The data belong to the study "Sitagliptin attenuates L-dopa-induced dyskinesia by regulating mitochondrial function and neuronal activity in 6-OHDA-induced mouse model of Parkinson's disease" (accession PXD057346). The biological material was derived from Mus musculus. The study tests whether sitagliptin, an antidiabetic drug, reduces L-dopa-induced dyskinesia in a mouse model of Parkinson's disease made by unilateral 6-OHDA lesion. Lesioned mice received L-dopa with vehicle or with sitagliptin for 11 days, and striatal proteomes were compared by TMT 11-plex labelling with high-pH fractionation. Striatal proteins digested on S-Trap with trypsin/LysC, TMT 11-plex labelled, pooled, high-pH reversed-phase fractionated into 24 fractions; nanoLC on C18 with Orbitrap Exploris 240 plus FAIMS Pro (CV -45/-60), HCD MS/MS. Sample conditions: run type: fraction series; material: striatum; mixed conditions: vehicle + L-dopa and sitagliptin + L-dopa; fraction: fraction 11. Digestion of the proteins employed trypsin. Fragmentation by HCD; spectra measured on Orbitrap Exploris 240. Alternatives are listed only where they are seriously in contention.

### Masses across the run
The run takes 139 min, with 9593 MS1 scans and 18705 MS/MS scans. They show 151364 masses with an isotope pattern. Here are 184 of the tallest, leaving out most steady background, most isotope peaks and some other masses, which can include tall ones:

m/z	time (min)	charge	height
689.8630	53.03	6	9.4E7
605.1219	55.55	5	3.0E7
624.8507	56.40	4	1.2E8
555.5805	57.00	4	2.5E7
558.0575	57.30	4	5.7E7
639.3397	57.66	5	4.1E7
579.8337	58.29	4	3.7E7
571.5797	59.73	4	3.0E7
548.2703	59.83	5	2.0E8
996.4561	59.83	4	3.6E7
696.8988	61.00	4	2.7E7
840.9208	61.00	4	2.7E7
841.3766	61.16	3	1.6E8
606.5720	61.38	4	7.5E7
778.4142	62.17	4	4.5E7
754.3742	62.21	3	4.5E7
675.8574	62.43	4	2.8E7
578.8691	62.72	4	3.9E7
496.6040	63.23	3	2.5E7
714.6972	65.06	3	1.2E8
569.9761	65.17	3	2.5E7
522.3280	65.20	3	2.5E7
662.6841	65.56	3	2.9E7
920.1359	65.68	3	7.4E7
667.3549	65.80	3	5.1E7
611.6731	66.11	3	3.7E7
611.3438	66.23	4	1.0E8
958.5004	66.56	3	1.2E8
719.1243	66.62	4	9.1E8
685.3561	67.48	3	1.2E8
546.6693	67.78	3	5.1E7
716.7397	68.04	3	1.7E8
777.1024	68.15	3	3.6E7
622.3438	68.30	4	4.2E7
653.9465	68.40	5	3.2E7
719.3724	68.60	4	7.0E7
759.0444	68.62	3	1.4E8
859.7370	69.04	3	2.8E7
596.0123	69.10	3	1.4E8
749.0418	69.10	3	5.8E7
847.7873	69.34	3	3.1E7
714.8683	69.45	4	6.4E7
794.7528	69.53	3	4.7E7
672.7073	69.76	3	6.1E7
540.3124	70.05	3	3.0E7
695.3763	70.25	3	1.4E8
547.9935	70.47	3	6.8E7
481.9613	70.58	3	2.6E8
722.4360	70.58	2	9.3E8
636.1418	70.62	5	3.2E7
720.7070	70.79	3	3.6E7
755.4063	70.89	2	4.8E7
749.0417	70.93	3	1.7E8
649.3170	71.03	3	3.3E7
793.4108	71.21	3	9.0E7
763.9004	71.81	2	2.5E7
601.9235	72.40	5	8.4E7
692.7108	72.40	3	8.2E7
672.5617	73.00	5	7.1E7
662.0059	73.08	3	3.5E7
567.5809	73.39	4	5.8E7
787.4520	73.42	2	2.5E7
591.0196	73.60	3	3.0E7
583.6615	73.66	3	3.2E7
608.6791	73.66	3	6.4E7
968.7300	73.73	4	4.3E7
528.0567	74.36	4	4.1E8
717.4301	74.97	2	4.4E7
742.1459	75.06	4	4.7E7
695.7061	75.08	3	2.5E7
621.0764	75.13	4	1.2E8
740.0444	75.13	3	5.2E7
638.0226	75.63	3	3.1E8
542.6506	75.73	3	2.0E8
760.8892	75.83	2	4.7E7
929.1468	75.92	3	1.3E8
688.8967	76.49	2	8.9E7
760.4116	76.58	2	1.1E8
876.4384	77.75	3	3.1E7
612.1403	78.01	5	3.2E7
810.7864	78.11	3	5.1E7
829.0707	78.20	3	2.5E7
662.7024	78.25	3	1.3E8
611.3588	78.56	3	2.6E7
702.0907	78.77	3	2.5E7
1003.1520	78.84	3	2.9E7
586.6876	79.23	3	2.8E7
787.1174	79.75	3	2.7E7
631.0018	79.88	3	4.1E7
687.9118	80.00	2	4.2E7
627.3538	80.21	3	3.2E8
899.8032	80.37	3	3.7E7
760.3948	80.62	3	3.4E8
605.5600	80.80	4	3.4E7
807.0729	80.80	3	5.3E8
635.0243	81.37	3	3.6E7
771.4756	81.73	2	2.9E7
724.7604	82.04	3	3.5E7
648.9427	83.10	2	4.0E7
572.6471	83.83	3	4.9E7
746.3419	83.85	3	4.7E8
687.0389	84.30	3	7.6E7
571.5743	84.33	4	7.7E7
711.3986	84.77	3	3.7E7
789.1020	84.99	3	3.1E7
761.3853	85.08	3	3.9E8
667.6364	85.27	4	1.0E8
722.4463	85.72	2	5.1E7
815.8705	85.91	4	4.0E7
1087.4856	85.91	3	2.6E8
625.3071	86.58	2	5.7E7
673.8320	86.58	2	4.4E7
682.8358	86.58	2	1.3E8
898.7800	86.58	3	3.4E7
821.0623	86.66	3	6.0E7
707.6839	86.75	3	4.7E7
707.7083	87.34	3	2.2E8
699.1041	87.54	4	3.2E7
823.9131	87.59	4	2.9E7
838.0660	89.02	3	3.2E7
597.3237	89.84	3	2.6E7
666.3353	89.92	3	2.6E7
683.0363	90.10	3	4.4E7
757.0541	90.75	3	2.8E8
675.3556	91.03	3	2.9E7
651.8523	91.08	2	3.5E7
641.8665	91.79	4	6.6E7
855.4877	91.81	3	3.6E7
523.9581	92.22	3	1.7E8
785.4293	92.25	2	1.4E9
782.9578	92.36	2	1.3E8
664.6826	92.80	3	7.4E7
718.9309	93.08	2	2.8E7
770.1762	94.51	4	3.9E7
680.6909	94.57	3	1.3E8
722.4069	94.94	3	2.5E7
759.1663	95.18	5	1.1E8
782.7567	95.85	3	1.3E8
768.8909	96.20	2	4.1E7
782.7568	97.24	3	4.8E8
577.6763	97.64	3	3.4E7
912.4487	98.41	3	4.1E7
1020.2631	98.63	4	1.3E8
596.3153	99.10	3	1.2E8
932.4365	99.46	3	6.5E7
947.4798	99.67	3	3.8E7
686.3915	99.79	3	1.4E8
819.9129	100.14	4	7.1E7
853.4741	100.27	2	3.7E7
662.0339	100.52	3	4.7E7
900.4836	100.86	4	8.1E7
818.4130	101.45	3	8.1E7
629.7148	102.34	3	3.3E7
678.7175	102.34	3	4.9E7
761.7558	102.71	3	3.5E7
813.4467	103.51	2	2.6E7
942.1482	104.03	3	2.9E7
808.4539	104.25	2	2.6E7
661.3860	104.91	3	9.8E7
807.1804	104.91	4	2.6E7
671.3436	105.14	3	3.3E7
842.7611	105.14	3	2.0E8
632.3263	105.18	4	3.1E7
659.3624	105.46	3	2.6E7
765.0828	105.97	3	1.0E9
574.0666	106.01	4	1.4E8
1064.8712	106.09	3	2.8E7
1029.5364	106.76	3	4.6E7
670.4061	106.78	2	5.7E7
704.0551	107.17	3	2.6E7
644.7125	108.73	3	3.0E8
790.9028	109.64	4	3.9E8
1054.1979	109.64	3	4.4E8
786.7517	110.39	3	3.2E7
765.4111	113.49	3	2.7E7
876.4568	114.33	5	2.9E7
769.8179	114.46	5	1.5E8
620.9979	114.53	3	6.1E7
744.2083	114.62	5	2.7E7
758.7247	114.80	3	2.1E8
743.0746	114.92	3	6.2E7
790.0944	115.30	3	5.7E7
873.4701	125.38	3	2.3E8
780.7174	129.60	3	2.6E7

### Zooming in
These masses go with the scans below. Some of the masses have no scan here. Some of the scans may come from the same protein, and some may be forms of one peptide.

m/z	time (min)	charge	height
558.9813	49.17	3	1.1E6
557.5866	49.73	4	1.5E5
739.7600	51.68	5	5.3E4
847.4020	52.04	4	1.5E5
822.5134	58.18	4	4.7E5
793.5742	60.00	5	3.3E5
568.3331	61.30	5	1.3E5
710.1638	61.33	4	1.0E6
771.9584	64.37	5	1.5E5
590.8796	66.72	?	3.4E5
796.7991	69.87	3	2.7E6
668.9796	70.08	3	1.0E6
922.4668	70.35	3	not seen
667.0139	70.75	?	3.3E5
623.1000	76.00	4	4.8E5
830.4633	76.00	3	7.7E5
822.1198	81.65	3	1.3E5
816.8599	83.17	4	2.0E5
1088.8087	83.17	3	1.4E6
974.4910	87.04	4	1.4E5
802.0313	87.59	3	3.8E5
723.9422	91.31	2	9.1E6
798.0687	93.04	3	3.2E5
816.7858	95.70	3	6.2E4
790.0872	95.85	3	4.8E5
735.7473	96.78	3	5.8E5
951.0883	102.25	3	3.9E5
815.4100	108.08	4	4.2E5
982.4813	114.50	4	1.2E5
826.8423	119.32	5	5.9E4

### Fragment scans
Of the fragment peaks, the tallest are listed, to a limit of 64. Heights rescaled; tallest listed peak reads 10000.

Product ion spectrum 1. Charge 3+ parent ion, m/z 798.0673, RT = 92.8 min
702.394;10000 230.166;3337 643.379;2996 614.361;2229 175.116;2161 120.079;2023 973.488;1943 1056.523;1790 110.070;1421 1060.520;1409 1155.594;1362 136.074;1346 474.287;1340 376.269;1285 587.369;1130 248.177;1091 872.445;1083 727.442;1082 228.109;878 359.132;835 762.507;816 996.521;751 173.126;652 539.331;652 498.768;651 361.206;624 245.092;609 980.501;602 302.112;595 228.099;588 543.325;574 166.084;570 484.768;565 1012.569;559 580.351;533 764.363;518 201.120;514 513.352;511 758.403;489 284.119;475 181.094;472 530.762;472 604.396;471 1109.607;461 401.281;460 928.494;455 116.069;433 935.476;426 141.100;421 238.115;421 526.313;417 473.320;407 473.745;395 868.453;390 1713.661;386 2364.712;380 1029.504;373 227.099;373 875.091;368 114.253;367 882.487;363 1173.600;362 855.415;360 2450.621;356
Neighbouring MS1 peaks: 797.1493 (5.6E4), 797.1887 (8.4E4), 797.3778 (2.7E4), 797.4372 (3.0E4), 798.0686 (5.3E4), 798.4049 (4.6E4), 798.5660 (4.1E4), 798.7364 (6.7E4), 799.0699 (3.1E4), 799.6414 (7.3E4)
Peaks accounted for: y1 +R 175.12 | y3 +IL 401.28 | y6 +GNA 643.38 | y7 +D 758.40 | y8 +N 872.45 | y9 +T 973.49 | b1 +(+229.16)-M 361.21 | b2 +L 474.29 | b3 +L 587.37 | b4 +D 702.39 | b8 1060.52 | b9 +I 1173.60 | y8-NH3 855.42 | y10-CH4SO 1056.52 | b6-CH4SO 882.49 | b8-CH4SO 996.52 | b9-CH4SO 1109.61 | b9-H2O 1155.59 | internal PM(+15.99) 245.09 | internal PM(+15.99)G 302.11 | internal PM(+15.99)GG 359.13 | cleaved tag 230.17
Proposed sequence: (+229.16)-MLLDPM(+15.99)GGIVM(+15.99)TNDGNAILR, probability 0.99

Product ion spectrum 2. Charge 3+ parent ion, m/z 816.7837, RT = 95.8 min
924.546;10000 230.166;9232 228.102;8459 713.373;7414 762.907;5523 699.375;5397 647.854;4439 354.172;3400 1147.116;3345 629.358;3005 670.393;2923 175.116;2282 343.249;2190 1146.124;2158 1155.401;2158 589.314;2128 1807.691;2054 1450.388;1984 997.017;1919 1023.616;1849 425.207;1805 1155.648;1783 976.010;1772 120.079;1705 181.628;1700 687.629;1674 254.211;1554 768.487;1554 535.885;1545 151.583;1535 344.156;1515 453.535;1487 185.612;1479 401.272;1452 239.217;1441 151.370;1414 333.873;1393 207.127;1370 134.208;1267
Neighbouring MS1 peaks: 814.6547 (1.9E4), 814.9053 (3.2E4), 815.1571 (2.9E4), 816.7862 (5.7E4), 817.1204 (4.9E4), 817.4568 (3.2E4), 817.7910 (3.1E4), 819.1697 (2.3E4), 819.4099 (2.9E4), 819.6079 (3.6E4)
Peaks accounted for: y1 +R 175.12 | y8 924.55 | y9 +V 1023.62 | b1 +(+229.16)-I 343.25 | b3 +MD 589.31 | b7^2 647.85 | b8^2 +M 713.37 | b9^2 +V 762.91 | internal PQQ 354.17 | internal PQQA 425.21 | imm F 120.08 | cleaved tag 230.17
Proposed sequence: (+229.16)-IMDSFK(+229.16)NMVPQQALVIR, probability 0.90

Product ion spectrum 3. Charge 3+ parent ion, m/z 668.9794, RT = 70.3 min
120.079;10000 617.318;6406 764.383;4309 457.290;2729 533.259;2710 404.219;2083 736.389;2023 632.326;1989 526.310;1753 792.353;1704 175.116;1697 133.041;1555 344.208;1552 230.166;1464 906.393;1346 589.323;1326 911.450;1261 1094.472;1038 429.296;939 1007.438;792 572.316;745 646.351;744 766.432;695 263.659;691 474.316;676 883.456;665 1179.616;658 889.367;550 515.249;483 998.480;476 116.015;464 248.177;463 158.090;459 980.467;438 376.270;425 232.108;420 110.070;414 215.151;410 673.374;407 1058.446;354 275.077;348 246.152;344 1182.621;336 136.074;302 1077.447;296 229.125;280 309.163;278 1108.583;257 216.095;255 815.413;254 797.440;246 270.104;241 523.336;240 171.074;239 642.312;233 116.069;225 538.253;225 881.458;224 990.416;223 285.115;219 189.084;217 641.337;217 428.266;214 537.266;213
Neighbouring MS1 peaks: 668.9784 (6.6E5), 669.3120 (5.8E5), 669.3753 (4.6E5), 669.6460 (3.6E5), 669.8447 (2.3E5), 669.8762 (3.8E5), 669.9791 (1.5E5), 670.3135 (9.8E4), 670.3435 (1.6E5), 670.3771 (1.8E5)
Peaks accounted for: y1 +R 175.12 | y2 +A 246.15 | y4 +GT 404.22 | y5 +E 533.26 | y6 +V 632.33 | y7 +C(+57.02) 792.35 | y8 +N 906.39 | y9 +T 1007.44 | y10 +S 1094.47 | b1 +(+229.16)-N 344.21 | b2 +I 457.29 | b3 +C(+57.02) 617.32 | b4 +F 764.38 | b5 +F 911.45 | b6 +S 998.48 | y1-NH3 158.09 | y2-NH3 229.13 | y5-H2O 515.25 | y8-NH3 889.37 | y9-NH3 990.42 | y10-NH3 1077.45 | b6-H2O 980.47 | a2 429.30 | a3 589.32 | a4 736.39 | a5 883.46 | internal ST-H2O 171.07 | internal ST 189.08 | internal TN 216.10 | internal NC(+57.02) 275.08 | imm F 120.08 | imm C(cam) 133.04 | cleaved tag 230.17
Proposed sequence: (+229.16)-NIC(+57.02)FFSTNC(+57.02)VEGTAR, probability 0.99
Probable second peptide in the scan: (+229.16)-AGVDGWFK(+229.16) [z=2] - y1 376.27 | y2 523.34 | b4 572.32 | y4 766.43 | b6 815.41 | y5 881.46

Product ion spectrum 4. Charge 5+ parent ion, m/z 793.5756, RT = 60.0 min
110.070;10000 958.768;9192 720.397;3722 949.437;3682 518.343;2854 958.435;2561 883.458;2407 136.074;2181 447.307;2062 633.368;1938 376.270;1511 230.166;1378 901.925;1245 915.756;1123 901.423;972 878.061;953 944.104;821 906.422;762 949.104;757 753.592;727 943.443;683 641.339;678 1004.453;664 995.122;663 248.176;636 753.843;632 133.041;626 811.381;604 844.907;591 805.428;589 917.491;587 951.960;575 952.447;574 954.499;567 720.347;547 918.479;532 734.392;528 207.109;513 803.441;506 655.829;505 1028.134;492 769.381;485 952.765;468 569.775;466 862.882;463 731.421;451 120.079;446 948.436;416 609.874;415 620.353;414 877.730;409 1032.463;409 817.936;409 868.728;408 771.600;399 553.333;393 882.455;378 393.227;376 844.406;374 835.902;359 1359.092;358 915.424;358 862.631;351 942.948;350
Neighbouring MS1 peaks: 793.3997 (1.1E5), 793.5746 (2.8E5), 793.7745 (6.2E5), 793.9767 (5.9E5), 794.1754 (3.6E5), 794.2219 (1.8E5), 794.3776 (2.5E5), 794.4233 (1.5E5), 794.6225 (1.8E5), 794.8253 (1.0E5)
Peaks accounted for: y1 +K(+229.16) 376.27 | y2 +A 447.31 | y3 +A 518.34 | y4 +D 633.37 | y5 +S 720.40 | y6 +Y 883.46 | y7 +A 954.50 | b1 +(+229.16)-Y 393.23 | b3 +LN 620.35 | b4 +N 734.39 | b5 +A 805.43 | b9^2 655.83 | b10^2 +E 720.35 | b12^2 +FT 844.41 | b13^2 +N 901.42 | b20^3 877.73 | b21^3 +I 915.42 | b22^3 +E 958.44 | b14-H2O^2 942.95 | b14-NH3^2 943.44 | imm H 110.07 | imm F 120.08 | imm C(cam) 133.04 | imm Y 136.07 | cleaved tag 230.17 | b12^2 M+1 844.91 | b20^3 M+1 878.06 | b13^2 M+1 901.93 | b21^3 M+1 915.76
Proposed sequence: (+229.16)-YLNNAYARDEFTNTC(+57.02)PADREIEHAYSDAAK(+229.16), probability 0.99

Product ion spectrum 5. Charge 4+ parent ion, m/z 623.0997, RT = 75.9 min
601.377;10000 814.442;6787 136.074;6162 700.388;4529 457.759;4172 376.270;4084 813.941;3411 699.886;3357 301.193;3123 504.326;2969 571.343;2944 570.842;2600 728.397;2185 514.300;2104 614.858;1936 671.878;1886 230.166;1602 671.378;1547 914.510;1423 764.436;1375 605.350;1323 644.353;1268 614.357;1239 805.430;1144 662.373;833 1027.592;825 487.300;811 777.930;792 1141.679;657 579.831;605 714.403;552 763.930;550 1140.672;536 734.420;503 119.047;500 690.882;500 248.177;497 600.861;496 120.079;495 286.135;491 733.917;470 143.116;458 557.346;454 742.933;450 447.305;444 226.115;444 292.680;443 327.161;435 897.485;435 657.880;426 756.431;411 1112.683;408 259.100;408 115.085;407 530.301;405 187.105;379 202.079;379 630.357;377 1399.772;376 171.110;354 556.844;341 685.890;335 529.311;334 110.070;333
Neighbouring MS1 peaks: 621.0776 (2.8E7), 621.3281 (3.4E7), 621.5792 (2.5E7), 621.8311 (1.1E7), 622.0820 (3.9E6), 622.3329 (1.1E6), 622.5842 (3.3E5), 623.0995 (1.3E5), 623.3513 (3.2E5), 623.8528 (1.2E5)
Peaks accounted for: y1 +K(+229.16) 376.27 | y2 +Q 504.33 | y3 +P 601.38 | y3^2 301.19 | y4 +Y 764.44 | b6 914.51 | b6^2 457.76 | b7 +L 1027.59 | b7^2 514.30 | b8 +L 1140.67 | b8^2 570.84 | b9^2 +S 614.36 | b10^2 +N 671.38 | b11^2 +G 699.89 | b12^2 +I 756.43 | b13^2 +D 813.94 | y2-NH3 487.30 | y3-NH3^2 292.68 | b6-NH3 897.49 | b9-H2O^2 605.35 | b10-H2O^2 662.37 | b11-H2O^2 690.88 | b13-NH3^2 805.43 | a8 1112.68 | internal GI-CO 143.12 | internal GI 171.11 | internal SN 202.08 | internal PQ 226.12 | internal SNG 259.10 | internal GID 286.14 | imm Y 136.07 | cleaved tag 230.17 | b8^2 M+1 571.34 | b10^2 M+1 671.88 | b11^2 M+1 700.39 | b8 M+1 1141.68
Proposed sequence: (+229.16)-QRITADLLSNGIDVYPQK(+229.16), probability 0.99

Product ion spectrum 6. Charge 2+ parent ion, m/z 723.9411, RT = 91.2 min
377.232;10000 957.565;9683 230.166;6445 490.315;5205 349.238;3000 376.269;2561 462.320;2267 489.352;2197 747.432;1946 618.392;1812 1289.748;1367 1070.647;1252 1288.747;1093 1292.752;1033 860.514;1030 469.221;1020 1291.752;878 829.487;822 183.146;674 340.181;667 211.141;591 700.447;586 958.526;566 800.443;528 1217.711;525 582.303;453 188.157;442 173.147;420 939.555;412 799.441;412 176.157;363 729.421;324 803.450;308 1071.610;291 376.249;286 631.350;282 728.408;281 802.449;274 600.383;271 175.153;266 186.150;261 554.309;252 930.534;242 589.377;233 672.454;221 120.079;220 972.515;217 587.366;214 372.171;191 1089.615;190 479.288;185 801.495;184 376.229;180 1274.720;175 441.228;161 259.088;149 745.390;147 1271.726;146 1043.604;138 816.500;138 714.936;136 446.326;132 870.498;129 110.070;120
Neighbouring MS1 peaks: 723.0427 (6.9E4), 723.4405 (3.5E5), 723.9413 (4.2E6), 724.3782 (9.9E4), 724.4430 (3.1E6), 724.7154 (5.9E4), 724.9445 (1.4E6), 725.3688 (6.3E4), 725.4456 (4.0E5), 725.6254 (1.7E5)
Peaks accounted for: y1 +K(+229.16) 376.27 | y2 +L 489.35 | y3 +E 618.39 | y4 +E 747.43 | y5 +L 860.51 | y6 +P 957.57 | y6^2 479.29 | y7 +I 1070.65 | b1 +(+229.16)-F 377.23 | b2 +I 490.32 | b3 +P 587.37 | b4 +L 700.45 | b5 +E 829.49 | b6 +E 958.53 | b7 +L 1071.61 | y3-H2O 600.38 | y4-H2O 729.42 | y6-H2O 939.56 | a1 349.24 | a2 462.32 | a4 672.45 | a5 801.50 | a6 930.53 | parent-H2O^2 714.94 | internal IP-CO 183.15 | internal IP 211.14 | internal EE 259.09 | internal PLE 340.18 | internal LEE 372.17 | internal PLEE 469.22 | internal PLEEL 582.30 | imm F 120.08 | cleaved tag 230.17
Proposed sequence: (+229.16)-FIPLEELK(+229.16), probability 0.99

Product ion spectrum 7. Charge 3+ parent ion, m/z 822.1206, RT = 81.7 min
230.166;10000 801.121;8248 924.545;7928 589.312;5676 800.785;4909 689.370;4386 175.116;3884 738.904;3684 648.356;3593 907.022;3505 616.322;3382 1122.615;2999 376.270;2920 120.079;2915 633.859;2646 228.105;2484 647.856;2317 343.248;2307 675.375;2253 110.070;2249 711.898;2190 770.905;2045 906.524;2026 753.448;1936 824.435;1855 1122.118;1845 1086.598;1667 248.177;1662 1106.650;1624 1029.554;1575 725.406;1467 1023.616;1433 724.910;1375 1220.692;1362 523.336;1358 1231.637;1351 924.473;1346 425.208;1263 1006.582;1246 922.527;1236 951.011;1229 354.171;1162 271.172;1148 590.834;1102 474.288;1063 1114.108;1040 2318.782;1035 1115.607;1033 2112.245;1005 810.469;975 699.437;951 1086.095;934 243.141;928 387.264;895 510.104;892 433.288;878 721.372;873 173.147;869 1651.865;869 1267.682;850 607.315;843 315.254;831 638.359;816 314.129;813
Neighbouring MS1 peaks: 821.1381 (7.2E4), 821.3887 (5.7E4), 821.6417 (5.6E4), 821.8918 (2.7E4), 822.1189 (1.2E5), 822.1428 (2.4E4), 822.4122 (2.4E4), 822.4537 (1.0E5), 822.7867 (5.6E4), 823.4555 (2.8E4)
Compared with scan 2, the neutral mass is about 16.01 Da heavier. Recurring here: scan 2's b1, b3, b7^2, y1, y8 and y9. Moved by the same mass, divided by the ion's charge: that scan's b8^2 to 721.37, b9^2 to 770.91.
Peaks accounted for: y1 +R 175.12 | y3 +VI 387.26 | y6 +QAL 699.44 | y8 +PQ 924.55 | y9 +V 1023.62 | b1 +(+229.16)-I 343.25 | b2 +M 474.29 | b3 +D 589.31 | b6^2 +SFK(+229.16) 590.83 | b7^2 +N 647.86 | b8^2 +M(+15.99) 721.37 | b9^2 +V 770.91 | y2-NH3 271.17 | y7-NH3 810.47 | y9-NH3 1006.58 | y10-CH4SO 1106.65 | y11-CH4SO 1220.69 | a1 315.25 | parent-CH4SO^3 800.79 | internal PQQ 354.17 | internal PQQA 425.21 | imm F 120.08 | cleaved tag 230.17 | b7^2 M+1 648.36 | parent-CH4SO^3 M+1 801.12
Proposed sequence: (+229.16)-IMDSFK(+229.16)NM(+15.99)VPQQALVIR, probability 0.99

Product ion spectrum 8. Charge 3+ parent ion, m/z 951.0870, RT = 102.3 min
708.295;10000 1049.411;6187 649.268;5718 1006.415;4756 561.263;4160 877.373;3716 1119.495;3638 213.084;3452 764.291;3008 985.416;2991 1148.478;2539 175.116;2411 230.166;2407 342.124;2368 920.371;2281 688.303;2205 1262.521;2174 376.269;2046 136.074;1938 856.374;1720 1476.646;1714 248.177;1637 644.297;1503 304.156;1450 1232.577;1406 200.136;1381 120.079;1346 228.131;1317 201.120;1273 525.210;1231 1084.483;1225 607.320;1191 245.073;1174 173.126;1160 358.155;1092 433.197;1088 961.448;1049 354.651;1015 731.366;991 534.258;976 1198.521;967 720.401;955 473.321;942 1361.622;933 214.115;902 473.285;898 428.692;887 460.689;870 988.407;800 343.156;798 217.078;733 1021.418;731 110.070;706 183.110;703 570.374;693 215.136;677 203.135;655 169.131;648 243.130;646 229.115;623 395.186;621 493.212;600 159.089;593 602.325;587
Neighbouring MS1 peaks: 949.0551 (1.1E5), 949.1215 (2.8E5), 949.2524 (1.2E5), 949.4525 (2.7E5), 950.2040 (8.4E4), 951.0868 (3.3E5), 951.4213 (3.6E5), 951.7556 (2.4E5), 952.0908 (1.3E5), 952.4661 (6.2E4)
Peaks accounted for: y1 +R 175.12 | y2 +E 304.16 | y3 +E 433.20 | y5 +SE 649.27 | y6 +D 764.29 | y7 +L 877.37 | y8 +E 1006.42 | y9 +L 1119.50 | y10 +L 1232.58 | y11 +E 1361.62 | y12 +D 1476.65 | b3 +(+229.16)-ESD 561.26 | b4 +M(+15.99) 708.30 | b6 +PD 920.37 | b7 +E 1049.41 | b8 +V 1148.48 | b9 +N 1262.52 | y8-H2O 988.41 | b4-CH4SO 644.30 | b6-CH4SO 856.37 | b7-CH4SO 985.42 | b8-CH4SO 1084.48 | b9-CH4SO 1198.52 | a7 1021.42 | internal NI-CO 200.14 | internal EV-CO 201.12 | internal PD 213.08 | internal VN 214.12 | internal EL-CO 215.14 | internal SE 217.08 | internal NI 228.13 | internal EV 229.12 | internal EL 243.13 | internal DE 245.07 | internal PDE 342.12 | internal EVN 343.16 | internal IDE 358.16 | cleaved tag 230.17
Proposed sequence: (+229.16)-ESDM(+15.99)PDEVNIDELLELDSEEER, probability 0.99

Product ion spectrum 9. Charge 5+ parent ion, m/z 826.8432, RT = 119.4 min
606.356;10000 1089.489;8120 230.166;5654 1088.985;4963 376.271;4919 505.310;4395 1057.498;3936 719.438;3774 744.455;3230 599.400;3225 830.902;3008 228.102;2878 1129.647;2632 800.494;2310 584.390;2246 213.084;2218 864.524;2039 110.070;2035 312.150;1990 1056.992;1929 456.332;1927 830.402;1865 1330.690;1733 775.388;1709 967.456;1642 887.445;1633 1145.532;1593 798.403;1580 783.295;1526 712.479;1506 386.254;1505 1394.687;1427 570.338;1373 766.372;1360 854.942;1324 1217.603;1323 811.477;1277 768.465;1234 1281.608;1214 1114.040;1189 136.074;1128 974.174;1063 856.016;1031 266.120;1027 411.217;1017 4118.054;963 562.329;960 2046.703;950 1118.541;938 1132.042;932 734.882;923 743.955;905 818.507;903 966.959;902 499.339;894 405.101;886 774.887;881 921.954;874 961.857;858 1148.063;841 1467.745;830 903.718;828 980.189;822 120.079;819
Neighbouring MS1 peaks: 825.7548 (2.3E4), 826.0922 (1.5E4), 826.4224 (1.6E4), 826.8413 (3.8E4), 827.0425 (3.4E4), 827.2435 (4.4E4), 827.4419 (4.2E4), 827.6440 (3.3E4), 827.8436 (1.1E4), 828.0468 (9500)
Peaks accounted for: y1 +K(+229.16) 376.27 | y2 +E 505.31 | y3 +T 606.36 | y4 +I 719.44 | y5 +V 818.51 | y8 +PDV 1129.65 | y9^2 +K(+229.16) 743.96 | y10^2 +L 800.49 | y11^2 +Q 864.52 | b2 +(+229.16)-IL 456.33 | b3 +Q 584.39 | b7 1118.54 | b8 +Y 1281.61 | b9 +I 1394.69 | b10^2 +H 766.37 | b11^2 +Q 830.40 | b13^2 +LC(+57.02) 966.96 | b15^2 +ED 1088.99 | b16^2 +I 1145.53 | y11-NH3^2 856.02 | b8-CH4SO 1217.60 | b9-CH4SO 1330.69 | b10-CH4SO 1467.75 | internal PDV 312.15 | internal C(+57.02)ED 405.10 | internal PDVV 411.22 | internal K(+229.16)PD 570.34 | internal QLK(+229.16) 599.40 | internal IQLK(+229.16) 712.48 | imm H 110.07 | imm Y 136.07 | cleaved tag 230.17 | b11^2 M+1 830.90 | b13^2 M+1 967.46 | b15^2 M+1 1089.49
Proposed sequence: (+229.16)-ILQM(+15.99)EEEYIHQLC(+57.02)EDIIQLK(+229.16)PDVVITEK(+229.16), probability 0.99

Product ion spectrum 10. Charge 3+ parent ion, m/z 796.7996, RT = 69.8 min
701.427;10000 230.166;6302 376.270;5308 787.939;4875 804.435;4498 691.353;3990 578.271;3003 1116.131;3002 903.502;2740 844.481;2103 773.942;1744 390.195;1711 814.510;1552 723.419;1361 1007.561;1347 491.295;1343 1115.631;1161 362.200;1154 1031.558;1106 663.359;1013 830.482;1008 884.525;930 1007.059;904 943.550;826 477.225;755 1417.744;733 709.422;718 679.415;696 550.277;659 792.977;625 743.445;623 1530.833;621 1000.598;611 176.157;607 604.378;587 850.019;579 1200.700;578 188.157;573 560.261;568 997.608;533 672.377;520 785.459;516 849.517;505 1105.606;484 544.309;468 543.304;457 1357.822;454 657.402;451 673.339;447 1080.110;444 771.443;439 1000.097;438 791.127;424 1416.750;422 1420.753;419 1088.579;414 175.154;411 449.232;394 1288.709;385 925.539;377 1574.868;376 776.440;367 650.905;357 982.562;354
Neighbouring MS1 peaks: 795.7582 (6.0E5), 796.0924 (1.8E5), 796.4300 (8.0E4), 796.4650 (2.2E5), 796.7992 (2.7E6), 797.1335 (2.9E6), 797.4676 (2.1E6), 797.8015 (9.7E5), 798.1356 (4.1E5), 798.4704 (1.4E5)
Peaks accounted for: y1 +K(+229.16) 376.27 | y2 +D 491.30 | y3 +L 604.38 | y4 +P 701.43 | y5 +I 814.51 | y6 +E 943.55 | y7^2 +K(+229.16) 650.91 | y8 +G 1357.82 | y8^2 679.42 | y9^2 +Q 743.45 | y10^2 +V 792.98 | y11^2 +L 849.52 | y14^2 +STI 1000.10 | b1 +(+229.16)-C(+57.02) 390.20 | b2 +S 477.23 | b3 +T 578.27 | b4 +I 691.35 | b5 +L 804.44 | b6 +V 903.50 | b7 +Q 1031.56 | b8 +G 1088.58 | b9^2 +K(+229.16) 723.42 | b10 +E 1574.87 | b10^2 787.94 | b11^2 +I 844.48 | b14^2 +PLD 1007.06 | y6-H2O 925.54 | b3-H2O 560.26 | b4-H2O 673.34 | a1 362.20 | a2 449.23 | a3 550.28 | a4 663.36 | a5 776.44 | parent-NH3^3 791.13 | internal GK(+229.16)EI 657.40 | internal QGK(+229.16)E 672.38 | cleaved tag 230.17 | y11^2 M+1 850.02 | y14^2 M+1 1000.60 | b14^2 M+1 1007.56
Proposed sequence: (+229.16)-C(+57.02)STILVQGK(+229.16)EIPLDK(+229.16), probability 0.99

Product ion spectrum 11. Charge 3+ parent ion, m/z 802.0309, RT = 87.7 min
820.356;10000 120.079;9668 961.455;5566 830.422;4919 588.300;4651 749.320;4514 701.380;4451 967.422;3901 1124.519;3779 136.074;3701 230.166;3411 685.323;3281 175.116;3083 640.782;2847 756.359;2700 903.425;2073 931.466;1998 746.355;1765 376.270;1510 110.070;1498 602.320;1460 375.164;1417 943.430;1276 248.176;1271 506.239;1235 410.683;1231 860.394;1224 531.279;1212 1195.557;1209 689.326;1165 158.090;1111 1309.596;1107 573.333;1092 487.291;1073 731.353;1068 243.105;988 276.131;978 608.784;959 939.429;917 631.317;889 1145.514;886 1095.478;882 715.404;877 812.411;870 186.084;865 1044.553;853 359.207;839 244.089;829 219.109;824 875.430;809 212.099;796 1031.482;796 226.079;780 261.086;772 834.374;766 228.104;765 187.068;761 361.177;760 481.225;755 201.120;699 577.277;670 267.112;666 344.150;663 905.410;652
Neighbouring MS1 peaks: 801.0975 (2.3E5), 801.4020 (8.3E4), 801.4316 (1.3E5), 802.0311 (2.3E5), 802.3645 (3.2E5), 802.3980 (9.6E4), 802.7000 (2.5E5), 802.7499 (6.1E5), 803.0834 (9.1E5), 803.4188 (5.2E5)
Peaks accounted for: y1 +R 175.12 | y3 +GE 361.18 | y5 +GL 531.28 | y6 +G 588.30 | y7 +L 701.38 | y8 +E 830.42 | y9 +M 961.46 | y10 +Y 1124.52 | y11 +A 1195.56 | y12 +N 1309.60 | b1 +(+229.16)-E 359.21 | b2 +M(+15.99) 506.24 | b4 +QD 749.32 | b5 +A 820.36 | b6 +F 967.42 | b7 +Q 1095.48 | y1-NH3 158.09 | y3-NH3 344.15 | y8-H2O 812.41 | b4-CH4SO 685.32 | b5-CH4SO 756.36 | b6-CH4SO 903.43 | b7-CH4SO 1031.48 | a6 939.43 | internal NA 186.08 | internal DA 187.07 | internal AF 219.11 | internal QN 243.11 | internal QD 244.09 | internal ME 261.09 | internal FQ 276.13 | imm F 120.08 | imm Y 136.07 | cleaved tag 230.17
Proposed sequence: (+229.16)-EM(+15.99)QDAFQNAYMELGGLGER, probability 0.99

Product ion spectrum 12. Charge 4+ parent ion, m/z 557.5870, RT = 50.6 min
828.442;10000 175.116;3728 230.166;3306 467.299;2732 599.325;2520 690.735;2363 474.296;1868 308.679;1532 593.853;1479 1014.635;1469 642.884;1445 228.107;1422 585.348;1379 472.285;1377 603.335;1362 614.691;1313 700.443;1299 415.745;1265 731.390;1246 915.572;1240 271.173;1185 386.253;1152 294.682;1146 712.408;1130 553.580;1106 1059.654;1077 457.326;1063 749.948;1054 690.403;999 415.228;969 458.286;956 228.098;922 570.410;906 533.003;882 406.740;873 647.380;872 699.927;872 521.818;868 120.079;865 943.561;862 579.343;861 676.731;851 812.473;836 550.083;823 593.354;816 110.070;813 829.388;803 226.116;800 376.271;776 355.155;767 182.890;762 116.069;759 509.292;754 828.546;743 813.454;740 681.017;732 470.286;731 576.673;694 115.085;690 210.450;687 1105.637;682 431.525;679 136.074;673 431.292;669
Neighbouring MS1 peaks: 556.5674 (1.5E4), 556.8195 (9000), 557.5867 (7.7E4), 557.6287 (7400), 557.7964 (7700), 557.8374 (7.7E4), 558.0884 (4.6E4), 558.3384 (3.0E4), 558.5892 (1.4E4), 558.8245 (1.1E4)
Peaks accounted for: y1 +R 175.12 | y4 +SVL 474.30 | y5 +E 603.34 | y6 +Q 731.39 | y7 +P 828.44 | y8^2 +K(+229.16) 593.35 | y9^2 +V 642.88 | y11^2 +TI 749.95 | y14^3 +TEI 614.69 | b3^2 +(+229.16)-RTE 308.68 | b5^2 +IT 415.75 | b6 +I 943.56 | b6^2 472.29 | b7^2 +V 521.82 | b8^2 +K(+229.16) 700.44 | b8^3 467.30 | b11^3 +PQE 585.35 | b13^3 +SV 647.38 | y2-NH3 271.17 | b2-NH3 470.29 | b3-NH3 599.33 | b4-NH3 712.41 | b5-H2O 812.47 | b5-NH3 813.45 | b5-H2O^2 406.74 | a6 915.57 | internal PQ 226.12 | internal PQE 355.16 | internal VK(+229.16) 457.33 | internal IVK(+229.16) 570.41 | cleaved tag 230.17
Proposed sequence: (+229.16)-RTEITIVK(+229.16)PQESVLR, probability 0.99

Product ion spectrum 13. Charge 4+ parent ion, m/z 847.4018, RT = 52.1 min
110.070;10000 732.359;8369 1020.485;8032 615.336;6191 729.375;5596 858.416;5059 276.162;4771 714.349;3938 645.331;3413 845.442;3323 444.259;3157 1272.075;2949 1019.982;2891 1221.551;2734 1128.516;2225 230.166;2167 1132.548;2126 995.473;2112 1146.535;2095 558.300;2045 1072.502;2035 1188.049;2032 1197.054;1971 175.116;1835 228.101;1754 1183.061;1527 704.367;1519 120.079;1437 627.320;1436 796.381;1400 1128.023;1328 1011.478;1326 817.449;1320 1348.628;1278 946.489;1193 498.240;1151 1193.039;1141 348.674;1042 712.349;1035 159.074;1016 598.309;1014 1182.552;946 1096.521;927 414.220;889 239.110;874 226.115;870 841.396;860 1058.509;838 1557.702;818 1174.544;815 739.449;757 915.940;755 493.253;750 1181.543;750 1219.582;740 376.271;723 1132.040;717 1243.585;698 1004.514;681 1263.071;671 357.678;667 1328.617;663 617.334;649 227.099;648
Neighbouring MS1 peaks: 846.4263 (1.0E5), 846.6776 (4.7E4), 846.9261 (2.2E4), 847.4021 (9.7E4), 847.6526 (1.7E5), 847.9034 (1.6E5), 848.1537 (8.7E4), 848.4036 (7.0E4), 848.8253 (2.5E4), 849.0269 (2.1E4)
Peaks accounted for: y1 +R 175.12 | y2 +T 276.16 | y5 +PLE 615.34 | y6 +N 729.38 | y7 +E 858.42 | y8 +H 995.47 | y8^2 498.24 | y9 +T 1096.52 | y10 +F 1243.59 | y17^2 1019.98 | y19^2 +SE 1128.02 | b2 +(+229.16)-VD 444.26 | b3 +N 558.30 | b4 +S 645.33 | b5 +S 732.36 | b6 +L 845.44 | b7 +T 946.49 | b9 +GE 1132.55 | b10 +S 1219.58 | b11 +E 1348.63 | b15^2 915.94 | b18^2 +SPE 1072.50 | y5-NH3 598.31 | y6-NH3 712.35 | y7-NH3 841.40 | y17-NH3^2 1011.48 | y22-NH3^2 1263.07 | b4-H2O 627.32 | b5-H2O 714.35 | b20-NH3^2 1188.05 | a4 617.33 | a5 704.37 | a6 817.45 | internal TG 159.07 | internal PQ 226.12 | internal EP 227.10 | internal TH 239.11 | imm H 110.07 | imm F 120.08 | cleaved tag 230.17 | y19^2 M+1 1128.52
Proposed sequence: (+229.16)-VDNSSLTGESEPQTRSPEFTHENPLETR, probability 0.99

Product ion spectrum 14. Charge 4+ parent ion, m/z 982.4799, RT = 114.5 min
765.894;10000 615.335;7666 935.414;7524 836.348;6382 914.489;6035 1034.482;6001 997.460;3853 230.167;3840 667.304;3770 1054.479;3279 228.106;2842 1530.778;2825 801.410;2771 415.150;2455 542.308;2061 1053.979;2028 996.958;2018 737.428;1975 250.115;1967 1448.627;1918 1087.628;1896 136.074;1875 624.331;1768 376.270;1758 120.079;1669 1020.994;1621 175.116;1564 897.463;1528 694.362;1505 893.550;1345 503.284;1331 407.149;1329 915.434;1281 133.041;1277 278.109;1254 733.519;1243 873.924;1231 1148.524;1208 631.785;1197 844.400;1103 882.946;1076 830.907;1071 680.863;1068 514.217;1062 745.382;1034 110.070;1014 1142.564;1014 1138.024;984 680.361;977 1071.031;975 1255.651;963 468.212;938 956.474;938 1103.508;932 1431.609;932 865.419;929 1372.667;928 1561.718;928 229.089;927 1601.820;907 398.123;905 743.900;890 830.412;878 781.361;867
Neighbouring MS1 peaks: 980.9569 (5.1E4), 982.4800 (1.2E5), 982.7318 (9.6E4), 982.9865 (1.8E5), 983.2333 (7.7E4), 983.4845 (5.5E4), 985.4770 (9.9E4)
Peaks accounted for: y1 +K(+229.16) 376.27 | y2 +K(+229.16) 733.52 | y3 +C(+57.02) 893.55 | y5 +GH 1087.63 | y6^2 +C(+57.02) 624.33 | y8 +PW 1530.78 | y8^2 765.89 | y9 +A 1601.82 | y9^2 801.41 | y10^2 +Y 882.95 | y11^2 +F 956.47 | y12^2 +E 1020.99 | b5 836.35 | b6 +V 935.41 | b7 +V 1034.48 | b8 +N 1148.52 | b11 +NAD 1448.63 | b12 +I 1561.72 | b11-NH3 1431.61 | internal NN 229.09 | internal NNAD 415.15 | imm H 110.07 | imm F 120.08 | imm C(cam) 133.04 | imm Y 136.07 | cleaved tag 230.17
Proposed sequence: (+229.16)-DNFDDVVNNADIILVEFYAPWC(+57.02)GHC(+57.02)K(+229.16)K(+229.16), probability 0.90

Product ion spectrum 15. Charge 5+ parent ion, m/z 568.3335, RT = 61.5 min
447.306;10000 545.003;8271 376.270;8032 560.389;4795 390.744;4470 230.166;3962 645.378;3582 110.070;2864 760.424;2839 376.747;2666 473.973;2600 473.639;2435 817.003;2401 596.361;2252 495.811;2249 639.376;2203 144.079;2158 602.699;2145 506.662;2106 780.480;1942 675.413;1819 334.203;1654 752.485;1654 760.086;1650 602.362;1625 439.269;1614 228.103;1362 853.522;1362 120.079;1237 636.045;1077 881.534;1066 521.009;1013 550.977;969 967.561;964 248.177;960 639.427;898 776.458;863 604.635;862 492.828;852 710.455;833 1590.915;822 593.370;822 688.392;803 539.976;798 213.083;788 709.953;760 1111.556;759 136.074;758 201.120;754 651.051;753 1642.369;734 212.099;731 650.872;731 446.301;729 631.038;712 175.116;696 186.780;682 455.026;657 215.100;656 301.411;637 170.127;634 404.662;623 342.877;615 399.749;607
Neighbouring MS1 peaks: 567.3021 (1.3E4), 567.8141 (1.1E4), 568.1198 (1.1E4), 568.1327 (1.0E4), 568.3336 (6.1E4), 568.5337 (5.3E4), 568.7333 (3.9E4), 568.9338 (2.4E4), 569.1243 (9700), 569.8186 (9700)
Peaks accounted for: y1 +K(+229.16) 376.27 | y2 +A 447.31 | y3 +L 560.39 | y4 +D 675.41 | y5 +T 776.46 | b4^2 334.20 | b5 +I 780.48 | b5^2 390.74 | b6^2 +P 439.27 | b7^2 +L 495.81 | b9^2 +AK(+229.16) 709.95 | b9^3 473.64 | b10^3 +V 506.66 | b11^2 +D 817.00 | b11^3 545.00 | b13^3 +AT 602.36 | b14^2 +E 967.56 | b14^3 645.38 | b17^3 +QTD 760.09 | a5 752.49 | internal VD 215.10 | internal PLAK(+229.16) 639.43 | internal PLAK(+229.16)VD 853.52 | cleaved tag 230.17 | b9^3 M+1 473.97 | b13^3 M+1 602.70 | b9^2 M+1 710.46 | b17^3 M+1 760.42
Proposed sequence: (+229.16)-RSPPIPLAK(+229.16)VDATEQTDLAK(+229.16), probability 0.99

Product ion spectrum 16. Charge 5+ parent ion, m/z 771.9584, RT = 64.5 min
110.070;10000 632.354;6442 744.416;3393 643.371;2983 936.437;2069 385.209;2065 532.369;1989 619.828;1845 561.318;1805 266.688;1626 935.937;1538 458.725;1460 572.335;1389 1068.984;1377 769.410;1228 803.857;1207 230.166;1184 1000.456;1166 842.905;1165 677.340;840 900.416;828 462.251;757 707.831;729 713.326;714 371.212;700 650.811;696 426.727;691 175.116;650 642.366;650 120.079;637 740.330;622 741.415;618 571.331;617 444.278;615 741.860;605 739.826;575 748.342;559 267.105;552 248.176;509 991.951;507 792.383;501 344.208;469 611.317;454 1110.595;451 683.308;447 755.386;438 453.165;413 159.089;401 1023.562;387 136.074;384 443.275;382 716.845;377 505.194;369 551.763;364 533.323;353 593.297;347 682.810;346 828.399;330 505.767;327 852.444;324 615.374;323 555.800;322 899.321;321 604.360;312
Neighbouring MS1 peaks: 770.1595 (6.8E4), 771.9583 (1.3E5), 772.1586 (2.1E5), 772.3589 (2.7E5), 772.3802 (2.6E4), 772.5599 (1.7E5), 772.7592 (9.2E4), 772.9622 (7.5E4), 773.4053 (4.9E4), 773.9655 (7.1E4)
Peaks accounted for: y1 +R 175.12 | y2 +K(+229.16) 532.37 | y2^2 266.69 | y7 1023.56 | y8 +S 1110.60 | y8^2 555.80 | y9^2 +Q 619.83 | y10^2 +D 677.34 | y11^2 +E 741.86 | y12^2 +T 792.38 | y13^2 +T 842.91 | y14^2 +D 900.42 | y15^2 +A 935.94 | y16^2 +E 1000.46 | y17^2 +H 1068.98 | b2 +(+229.16)-MT 462.25 | b3 +V 561.32 | b4 +A 632.35 | b5 +H 769.41 | b5^2 385.21 | b6^2 +M(+15.99) 458.73 | b7^2 +W 551.76 | b9^2 +FD 682.81 | b10^2 +N 739.83 | b11^2 +Q 803.86 | y9-NH3^2 611.32 | y16-NH3^2 991.95 | b6-CH4SO 852.44 | a3 533.32 | a4 604.36 | a5 741.42 | internal HE 267.11 | internal HEAD 453.17 | internal FDNQ 505.19 | imm H 110.07 | imm F 120.08 | imm W 159.09 | cleaved tag 230.17 | b9^2 M+1 683.31 | b10^2 M+1 740.33 | y15^2 M+1 936.44
Proposed sequence: (+229.16)-MTVAHM(+15.99)WFDNQIHEADTTEDQSGATFDK(+229.16)R, probability 0.99

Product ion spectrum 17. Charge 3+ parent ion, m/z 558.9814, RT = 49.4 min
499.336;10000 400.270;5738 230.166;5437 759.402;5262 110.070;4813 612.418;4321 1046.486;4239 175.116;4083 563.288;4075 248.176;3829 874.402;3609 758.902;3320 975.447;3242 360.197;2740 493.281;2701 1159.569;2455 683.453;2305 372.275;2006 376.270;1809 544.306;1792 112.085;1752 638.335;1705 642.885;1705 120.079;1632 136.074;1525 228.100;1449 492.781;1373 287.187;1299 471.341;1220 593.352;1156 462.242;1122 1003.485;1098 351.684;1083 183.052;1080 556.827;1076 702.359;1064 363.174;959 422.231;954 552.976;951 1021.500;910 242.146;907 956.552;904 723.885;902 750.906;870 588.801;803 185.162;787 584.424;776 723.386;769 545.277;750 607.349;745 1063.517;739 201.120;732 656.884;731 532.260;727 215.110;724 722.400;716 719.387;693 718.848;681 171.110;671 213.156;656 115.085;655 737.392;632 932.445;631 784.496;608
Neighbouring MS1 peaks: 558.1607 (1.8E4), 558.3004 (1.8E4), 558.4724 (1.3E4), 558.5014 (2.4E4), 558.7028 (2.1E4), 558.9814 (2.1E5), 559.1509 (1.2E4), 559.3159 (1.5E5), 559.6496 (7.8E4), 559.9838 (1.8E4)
Peaks accounted for: y1 +R 175.12 | y3 +MG 363.17 | y4 +V 462.24 | y5 +T 563.29 | y6 +R 719.39 | y6^2 360.20 | y10 1063.52 | y10^2 532.26 | y11^2 +I 588.80 | y12^2 +V 638.34 | b1 +(+229.16)-G 287.19 | b2 +I 400.27 | b3 +V 499.34 | b4 +I 612.42 | b5 +A 683.45 | b6 +T 784.50 | b8 +GD 956.55 | b9^2 +R 556.83 | b10^2 +T 607.35 | b11^2 +V 656.88 | b12^2 +M 722.40 | b13^2 +G 750.91 | y2-NH3 215.11 | y5-H2O 545.28 | y6-NH3 702.36 | y6-NH3^2 351.68 | y8-NH3 874.40 | y9-NH3 975.45 | y10-NH3 1046.49 | y11-NH3 1159.57 | a2 372.28 | a3 471.34 | a4 584.42 | parent-H2O^3 552.98 | internal IV-CO 185.16 | internal TV 201.12 | internal IV 213.16 | imm R-NH3 112.09 | cleaved tag 230.17
Proposed sequence: (+229.16)-GIVIATGDRTVMGR, probability 0.99

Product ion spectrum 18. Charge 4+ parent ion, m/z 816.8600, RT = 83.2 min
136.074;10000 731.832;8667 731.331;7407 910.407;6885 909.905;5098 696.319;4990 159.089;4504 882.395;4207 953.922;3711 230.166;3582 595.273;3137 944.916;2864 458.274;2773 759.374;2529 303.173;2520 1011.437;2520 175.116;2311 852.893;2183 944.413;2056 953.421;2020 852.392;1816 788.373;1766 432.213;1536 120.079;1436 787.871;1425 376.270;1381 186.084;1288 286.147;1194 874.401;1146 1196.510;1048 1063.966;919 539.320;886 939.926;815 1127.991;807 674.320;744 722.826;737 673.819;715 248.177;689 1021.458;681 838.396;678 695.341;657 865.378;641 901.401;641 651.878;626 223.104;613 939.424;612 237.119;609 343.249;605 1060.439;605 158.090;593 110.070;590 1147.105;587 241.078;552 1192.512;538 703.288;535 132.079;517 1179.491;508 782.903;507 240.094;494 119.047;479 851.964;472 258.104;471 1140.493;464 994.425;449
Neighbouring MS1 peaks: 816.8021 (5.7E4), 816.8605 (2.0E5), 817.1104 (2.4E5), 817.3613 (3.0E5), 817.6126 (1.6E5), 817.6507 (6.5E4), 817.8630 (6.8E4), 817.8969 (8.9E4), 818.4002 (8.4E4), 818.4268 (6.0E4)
Peaks accounted for: y1 +R 175.12 | y2 +Q 303.17 | y3 +E 432.21 | y4 +Y 595.27 | y5 +T 696.32 | y6 +W 882.40 | y7 +E 1011.44 | y9 +GQ 1196.51 | b1 +(+229.16)-L 343.25 | b2 +D 458.27 | b4 +WD 759.37 | b5 +D 874.40 | b9^2 673.82 | b10^2 +D 731.33 | b11^2 +L 787.87 | b12^2 +E 852.39 | b13^2 +D 909.91 | b14^2 +S 953.42 | y1-NH3 158.09 | y2-NH3 286.15 | y9-NH3 1179.49 | b14-H2O^2 944.41 | b14-NH3^2 944.92 | internal GQ 186.08 | internal QE-H2O 240.09 | internal QE 258.10 | imm Y 136.07 | imm W 159.09 | cleaved tag 230.17 | b9^2 M+1 674.32 | b10^2 M+1 731.83 | b11^2 M+1 788.37 | b12^2 M+1 852.89 | b13^2 M+1 910.41 | b14^2 M+1 953.92
Proposed sequence: (+229.16)-LDWDDRTTNDLEDSYGQEWTYEQR, probability 0.99

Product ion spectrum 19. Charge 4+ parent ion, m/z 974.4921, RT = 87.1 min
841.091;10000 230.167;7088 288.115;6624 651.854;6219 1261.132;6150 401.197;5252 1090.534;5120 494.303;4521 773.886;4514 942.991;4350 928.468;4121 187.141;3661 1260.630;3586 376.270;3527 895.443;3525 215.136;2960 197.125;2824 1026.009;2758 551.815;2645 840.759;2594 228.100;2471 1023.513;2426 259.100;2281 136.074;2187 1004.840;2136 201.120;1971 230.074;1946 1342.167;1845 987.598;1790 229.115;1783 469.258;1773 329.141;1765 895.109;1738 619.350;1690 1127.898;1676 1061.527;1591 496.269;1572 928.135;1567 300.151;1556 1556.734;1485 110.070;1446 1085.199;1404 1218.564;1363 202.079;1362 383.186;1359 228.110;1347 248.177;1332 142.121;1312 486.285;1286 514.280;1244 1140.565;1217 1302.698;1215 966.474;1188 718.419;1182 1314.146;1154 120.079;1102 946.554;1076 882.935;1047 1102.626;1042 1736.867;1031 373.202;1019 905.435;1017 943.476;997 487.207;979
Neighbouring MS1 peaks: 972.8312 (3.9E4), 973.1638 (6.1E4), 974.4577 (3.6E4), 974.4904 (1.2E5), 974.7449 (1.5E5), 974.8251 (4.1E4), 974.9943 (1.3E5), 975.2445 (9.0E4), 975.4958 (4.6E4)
Peaks accounted for: y1 +K(+229.16) 376.27 | y3 +NE 619.35 | y4 +V 718.42 | y6 +RL 987.60 | y6^2 494.30 | y7 +D 1102.63 | y7^2 551.82 | y9 +AE 1302.70 | y9^2 651.85 | y11^2 +ED 773.89 | y17^2 1260.63 | y17^3 840.76 | y18^2 +Y 1342.17 | y18^3 895.11 | y19^3 +V 928.14 | y20^3 +D 966.47 | y25^3 1127.90 | b2 +IT 215.14 | b4 +AD 401.20 | b5 +L 514.28 | b2-H2O 197.13 | b4-H2O 383.19 | b5-H2O 496.27 | a2 187.14 | a4 373.20 | a5 486.29 | internal LS 201.12 | internal SN 202.08 | internal DL 229.12 | internal SNG 259.10 | internal TAD 288.12 | internal ADL 300.15 | imm F 120.08 | imm Y 136.07 | cleaved tag 230.17 | y18^3 M+1 895.44 | y19^3 M+1 928.47 | y17^2 M+1 1261.13
Proposed sequence: ITADLLSNGIDVYPQK(+229.16)EFDEDAEDRLVNEK(+229.16), probability 0.90

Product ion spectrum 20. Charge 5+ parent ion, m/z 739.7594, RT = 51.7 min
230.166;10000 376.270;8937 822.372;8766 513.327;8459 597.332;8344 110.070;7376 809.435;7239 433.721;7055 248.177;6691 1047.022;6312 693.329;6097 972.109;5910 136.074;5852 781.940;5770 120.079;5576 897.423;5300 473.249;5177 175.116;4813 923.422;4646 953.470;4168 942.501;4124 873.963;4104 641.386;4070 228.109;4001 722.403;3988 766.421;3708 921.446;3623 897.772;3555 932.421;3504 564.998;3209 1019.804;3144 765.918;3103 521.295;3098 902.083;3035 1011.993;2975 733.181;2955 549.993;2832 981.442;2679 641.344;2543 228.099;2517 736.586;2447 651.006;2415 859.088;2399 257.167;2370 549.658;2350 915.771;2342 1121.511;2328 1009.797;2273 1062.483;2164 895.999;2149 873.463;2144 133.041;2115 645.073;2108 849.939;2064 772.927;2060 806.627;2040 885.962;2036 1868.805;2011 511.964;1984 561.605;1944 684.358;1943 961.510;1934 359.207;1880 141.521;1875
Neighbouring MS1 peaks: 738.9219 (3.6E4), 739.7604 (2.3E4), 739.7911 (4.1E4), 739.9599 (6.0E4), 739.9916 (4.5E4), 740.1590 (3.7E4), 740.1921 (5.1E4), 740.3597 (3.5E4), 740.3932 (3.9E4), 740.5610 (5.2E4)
Peaks accounted for: nothing assigned
Proposed sequence: no confident match

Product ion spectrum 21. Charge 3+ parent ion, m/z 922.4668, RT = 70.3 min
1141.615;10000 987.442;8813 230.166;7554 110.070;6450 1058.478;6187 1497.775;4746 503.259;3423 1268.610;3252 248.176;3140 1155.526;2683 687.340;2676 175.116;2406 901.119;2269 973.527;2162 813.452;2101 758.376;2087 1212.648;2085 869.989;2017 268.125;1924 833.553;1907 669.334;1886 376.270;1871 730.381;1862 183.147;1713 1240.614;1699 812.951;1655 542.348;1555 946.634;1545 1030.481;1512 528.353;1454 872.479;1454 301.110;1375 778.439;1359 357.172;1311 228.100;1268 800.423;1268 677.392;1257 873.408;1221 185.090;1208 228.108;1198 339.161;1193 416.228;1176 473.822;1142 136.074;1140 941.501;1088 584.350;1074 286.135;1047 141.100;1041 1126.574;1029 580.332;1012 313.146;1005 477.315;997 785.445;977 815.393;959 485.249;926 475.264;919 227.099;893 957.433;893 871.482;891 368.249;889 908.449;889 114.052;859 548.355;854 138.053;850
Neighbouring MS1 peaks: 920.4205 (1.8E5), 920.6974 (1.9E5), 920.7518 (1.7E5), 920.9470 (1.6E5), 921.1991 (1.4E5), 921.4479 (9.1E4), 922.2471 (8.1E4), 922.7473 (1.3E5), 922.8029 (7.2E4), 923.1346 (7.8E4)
Peaks accounted for: y1 +R 175.12 | y7 785.45 | y8 +S 872.48 | y9 +T 973.53 | y11 +PA 1141.62 | y12 +A 1212.65 | y15 +PST 1497.78 | b2 +(+229.16)-EG 416.23 | b3 +S 503.26 | b5 +PS 687.34 | b6 +A 758.38 | b7 +G 815.39 | b9 +GD 987.44 | b10 +A 1058.48 | b11 +P 1155.53 | b12 +I 1268.61 | b3-H2O 485.25 | b5-H2O 669.33 | a3 475.26 | a6 730.38 | a10 1030.48 | a12 1240.61 | internal SP 185.09 | internal PST-H2O 268.13 | internal PST 286.14 | internal AGGD 301.11 | internal PSAG 313.15 | internal PSTA 357.17 | cleaved tag 230.17
Proposed sequence: (+229.16)-EGSPSAGGDAPIPSTAPATSALQQGLR, probability 0.99

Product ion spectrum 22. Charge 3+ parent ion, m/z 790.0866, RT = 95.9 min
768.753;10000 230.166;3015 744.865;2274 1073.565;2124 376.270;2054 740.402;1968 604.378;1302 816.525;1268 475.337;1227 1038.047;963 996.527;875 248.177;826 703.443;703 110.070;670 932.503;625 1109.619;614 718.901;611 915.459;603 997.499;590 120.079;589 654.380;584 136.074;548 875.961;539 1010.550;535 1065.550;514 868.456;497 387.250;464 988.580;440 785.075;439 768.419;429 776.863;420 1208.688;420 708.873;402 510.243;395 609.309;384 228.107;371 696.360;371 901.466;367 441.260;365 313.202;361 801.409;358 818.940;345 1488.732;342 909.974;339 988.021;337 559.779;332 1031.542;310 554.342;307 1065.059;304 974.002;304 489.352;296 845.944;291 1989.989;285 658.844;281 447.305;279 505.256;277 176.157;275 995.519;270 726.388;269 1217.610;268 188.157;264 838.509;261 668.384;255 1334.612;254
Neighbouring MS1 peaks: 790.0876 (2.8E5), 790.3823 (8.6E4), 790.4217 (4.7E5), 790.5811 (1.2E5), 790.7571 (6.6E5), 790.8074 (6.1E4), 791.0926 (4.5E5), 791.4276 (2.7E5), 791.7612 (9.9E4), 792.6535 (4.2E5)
Peaks accounted for: y1 +K(+229.16) 376.27 | y2 +V 475.34 | y3 +E 604.38 | y4 +V 703.44 | y5 +L 816.53 | y7 +GD(+21.98) 1010.55 | y8 +V 1109.62 | y9 +V 1208.69 | y10^2 +V 654.38 | y11^2 +E 718.90 | y13^2 +AE 818.94 | y14^2 +N 875.96 | y15^2 +I 932.50 | y16^2 +Q 996.53 | b2 +(+229.16)-M(+15.99)Q 505.26 | y16-NH3^2 988.02 | b2-CH4SO 441.26 | b3-CH4SO 554.34 | b4-CH4SO 668.38 | b6-CH4SO 868.46 | b7-CH4SO 997.50 | b12-CH4SO 1488.73 | parent-CH4SO^3 768.75 | cleaved tag 230.17
Proposed sequence: (+229.16)-M(+15.99)QINAEEVVVGDLVEVK(+229.16) + a sodium ion in place of a proton (+21.982 Da) (site open), probability 0.90

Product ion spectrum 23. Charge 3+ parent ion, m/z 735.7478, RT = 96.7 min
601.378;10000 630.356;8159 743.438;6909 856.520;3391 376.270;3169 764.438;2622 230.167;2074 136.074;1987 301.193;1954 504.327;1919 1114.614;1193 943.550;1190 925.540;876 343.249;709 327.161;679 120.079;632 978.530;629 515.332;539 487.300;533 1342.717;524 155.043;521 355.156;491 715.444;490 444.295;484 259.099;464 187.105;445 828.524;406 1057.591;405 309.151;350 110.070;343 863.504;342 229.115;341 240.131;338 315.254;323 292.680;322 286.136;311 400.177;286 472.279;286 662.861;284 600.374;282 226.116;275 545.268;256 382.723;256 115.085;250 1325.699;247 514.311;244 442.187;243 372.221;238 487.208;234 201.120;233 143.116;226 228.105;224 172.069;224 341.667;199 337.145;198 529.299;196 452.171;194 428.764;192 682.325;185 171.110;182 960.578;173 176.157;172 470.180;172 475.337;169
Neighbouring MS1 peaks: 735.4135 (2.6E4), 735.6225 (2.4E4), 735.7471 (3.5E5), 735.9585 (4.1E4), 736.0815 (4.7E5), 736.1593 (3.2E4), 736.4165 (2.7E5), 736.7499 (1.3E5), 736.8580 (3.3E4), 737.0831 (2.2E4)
Relative to scan 5, the neutral mass is about 284.15 Da lighter. The peaks in common include scan 5's y1, y2, y3, y3^2 and y4. Shifted by that mass: scan 5's b6 to 630.36 (b4 here), b7 to 743.44 (b5 here), b8 to 856.52 (b6 here).
Peaks accounted for: y1 +K(+229.16) 376.27 | y2 +Q 504.33 | y3 +P 601.38 | y3^2 301.19 | y4 +Y 764.44 | y4^2 382.72 | y5 +V 863.50 | y6 +D 978.53 | b1 +(+229.16)-I 343.25 | b2 +T 444.30 | b3 +A 515.33 | b4 +D 630.36 | b5 +L 743.44 | b6 +L 856.52 | b7 +S 943.55 | b8 +N 1057.59 | b9 +G 1114.61 | b11 +ID 1342.72 | y2-NH3 487.30 | y3-NH3^2 292.68 | b7-H2O 925.54 | b11-NH3 1325.70 | a1 315.25 | a5 715.44 | a6 828.52 | internal GI-CO 143.12 | internal GI 171.11 | internal NG 172.07 | internal LS 201.12 | internal PQ 226.12 | internal DL 229.12 | internal SNG 259.10 | internal GID 286.14 | internal NGID 400.18 | imm Y 136.07 | cleaved tag 230.17
Proposed sequence: (+229.16)-ITADLLSNGIDVYPQK(+229.16), probability 0.99

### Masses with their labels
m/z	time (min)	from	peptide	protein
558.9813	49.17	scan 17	(+229.16)-GIVIATGDRTVMGR	Atp1a2
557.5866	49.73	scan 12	(+229.16)-RTEITIVK(+229.16)PQESVLR	Septin9
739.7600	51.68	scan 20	unlabelled	-
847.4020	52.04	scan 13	(+229.16)-VDNSSLTGESEPQTRSPEFTHENPLETR	Atp1a2
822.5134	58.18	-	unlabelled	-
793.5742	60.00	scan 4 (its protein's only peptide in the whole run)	(+229.16)-YLNNAYARDEFTNTC(+57.02)PADREIEHAYSDAAK(+229.16)	Clic6 (rests on one peptide)
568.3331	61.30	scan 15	(+229.16)-RSPPIPLAK(+229.16)VDATEQTDLAK(+229.16)	Pdia4
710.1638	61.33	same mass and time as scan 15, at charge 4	(+229.16)-RSPPIPLAK(+229.16)VDATEQTDLAK(+229.16)	Pdia4
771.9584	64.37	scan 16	(+229.16)-MTVAHM(+15.99)WFDNQIHEADTTEDQSGATFDK(+229.16)R	Atp1a2
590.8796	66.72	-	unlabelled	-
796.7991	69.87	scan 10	(+229.16)-C(+57.02)STILVQGK(+229.16)EIPLDK(+229.16)	Atp1a2
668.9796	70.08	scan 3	(+229.16)-NIC(+57.02)FFSTNC(+57.02)VEGTAR	Atp1a2
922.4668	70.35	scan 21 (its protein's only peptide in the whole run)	(+229.16)-EGSPSAGGDAPIPSTAPATSALQQGLR	Dusp8 (rests on one peptide)
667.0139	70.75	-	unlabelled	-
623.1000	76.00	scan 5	(+229.16)-QRITADLLSNGIDVYPQK(+229.16)	Septin9
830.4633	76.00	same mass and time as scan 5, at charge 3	(+229.16)-QRITADLLSNGIDVYPQK(+229.16)	Septin9
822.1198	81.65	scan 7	(+229.16)-IMDSFK(+229.16)NM(+15.99)VPQQALVIR	Atp1a2
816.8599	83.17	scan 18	(+229.16)-LDWDDRTTNDLEDSYGQEWTYEQR	Atp1a2
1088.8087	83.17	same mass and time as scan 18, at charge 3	(+229.16)-LDWDDRTTNDLEDSYGQEWTYEQR	Atp1a2
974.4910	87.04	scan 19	ITADLLSNGIDVYPQK(+229.16)EFDEDAEDRLVNEK(+229.16)	Septin9
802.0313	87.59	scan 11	(+229.16)-EM(+15.99)QDAFQNAYMELGGLGER	Atp1a2
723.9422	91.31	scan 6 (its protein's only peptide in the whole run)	(+229.16)-FIPLEELK(+229.16)	Thyn1 (rests on one peptide)
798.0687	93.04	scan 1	(+229.16)-MLLDPM(+15.99)GGIVM(+15.99)TNDGNAILR	Cct3
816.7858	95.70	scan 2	(+229.16)-IMDSFK(+229.16)NMVPQQALVIR	Atp1a2
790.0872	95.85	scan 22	(+229.16)-M(+15.99)QINAEEVVVGDLVEVK(+229.16) with a sodium ion in place of a proton (+21.982 Da); the site is not settled	Atp1a2
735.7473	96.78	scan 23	(+229.16)-ITADLLSNGIDVYPQK(+229.16)	Septin9
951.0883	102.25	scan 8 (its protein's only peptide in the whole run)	(+229.16)-ESDM(+15.99)PDEVNIDELLELDSEEER	Ppp1r14a (rests on one peptide)
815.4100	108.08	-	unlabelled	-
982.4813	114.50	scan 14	(+229.16)-DNFDDVVNNADIILVEFYAPWC(+57.02)GHC(+57.02)K(+229.16)K(+229.16)	Pdia4
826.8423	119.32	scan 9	(+229.16)-ILQM(+15.99)EEEYIHQLC(+57.02)EDIIQLK(+229.16)PDVVITEK(+229.16)	Cct3

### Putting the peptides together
- Scans 1 and 9: 2 peptides of T-complex protein 1 subunit gamma (Cct3, P80318). These scans cover residues 49-68 and 267-294 of its 545 residues.
- Scans 2, 3, 7, 10, 11, 13, 16, 17, 18 and 22: 9 peptides of Sodium/potassium-transporting ATPase subunit alpha-2 (Atp1a2, Q6PIE5). These scans cover residues 155-171, 176-192, 211-267, 384-412, 515-548 and 885-908 of its 1020 residues.
- Scans 5, 12, 19 and 23: 4 peptides of Septin-9 (Septin9, Q80UG5). These scans cover residues 150-164 and 457-488 of its 583 residues.
- Scans 14 and 15: 2 peptides of Protein disulfide-isomerase A4 (Pdia4, P08003). These scans cover residues 178-204 and 219-238 of its 638 residues.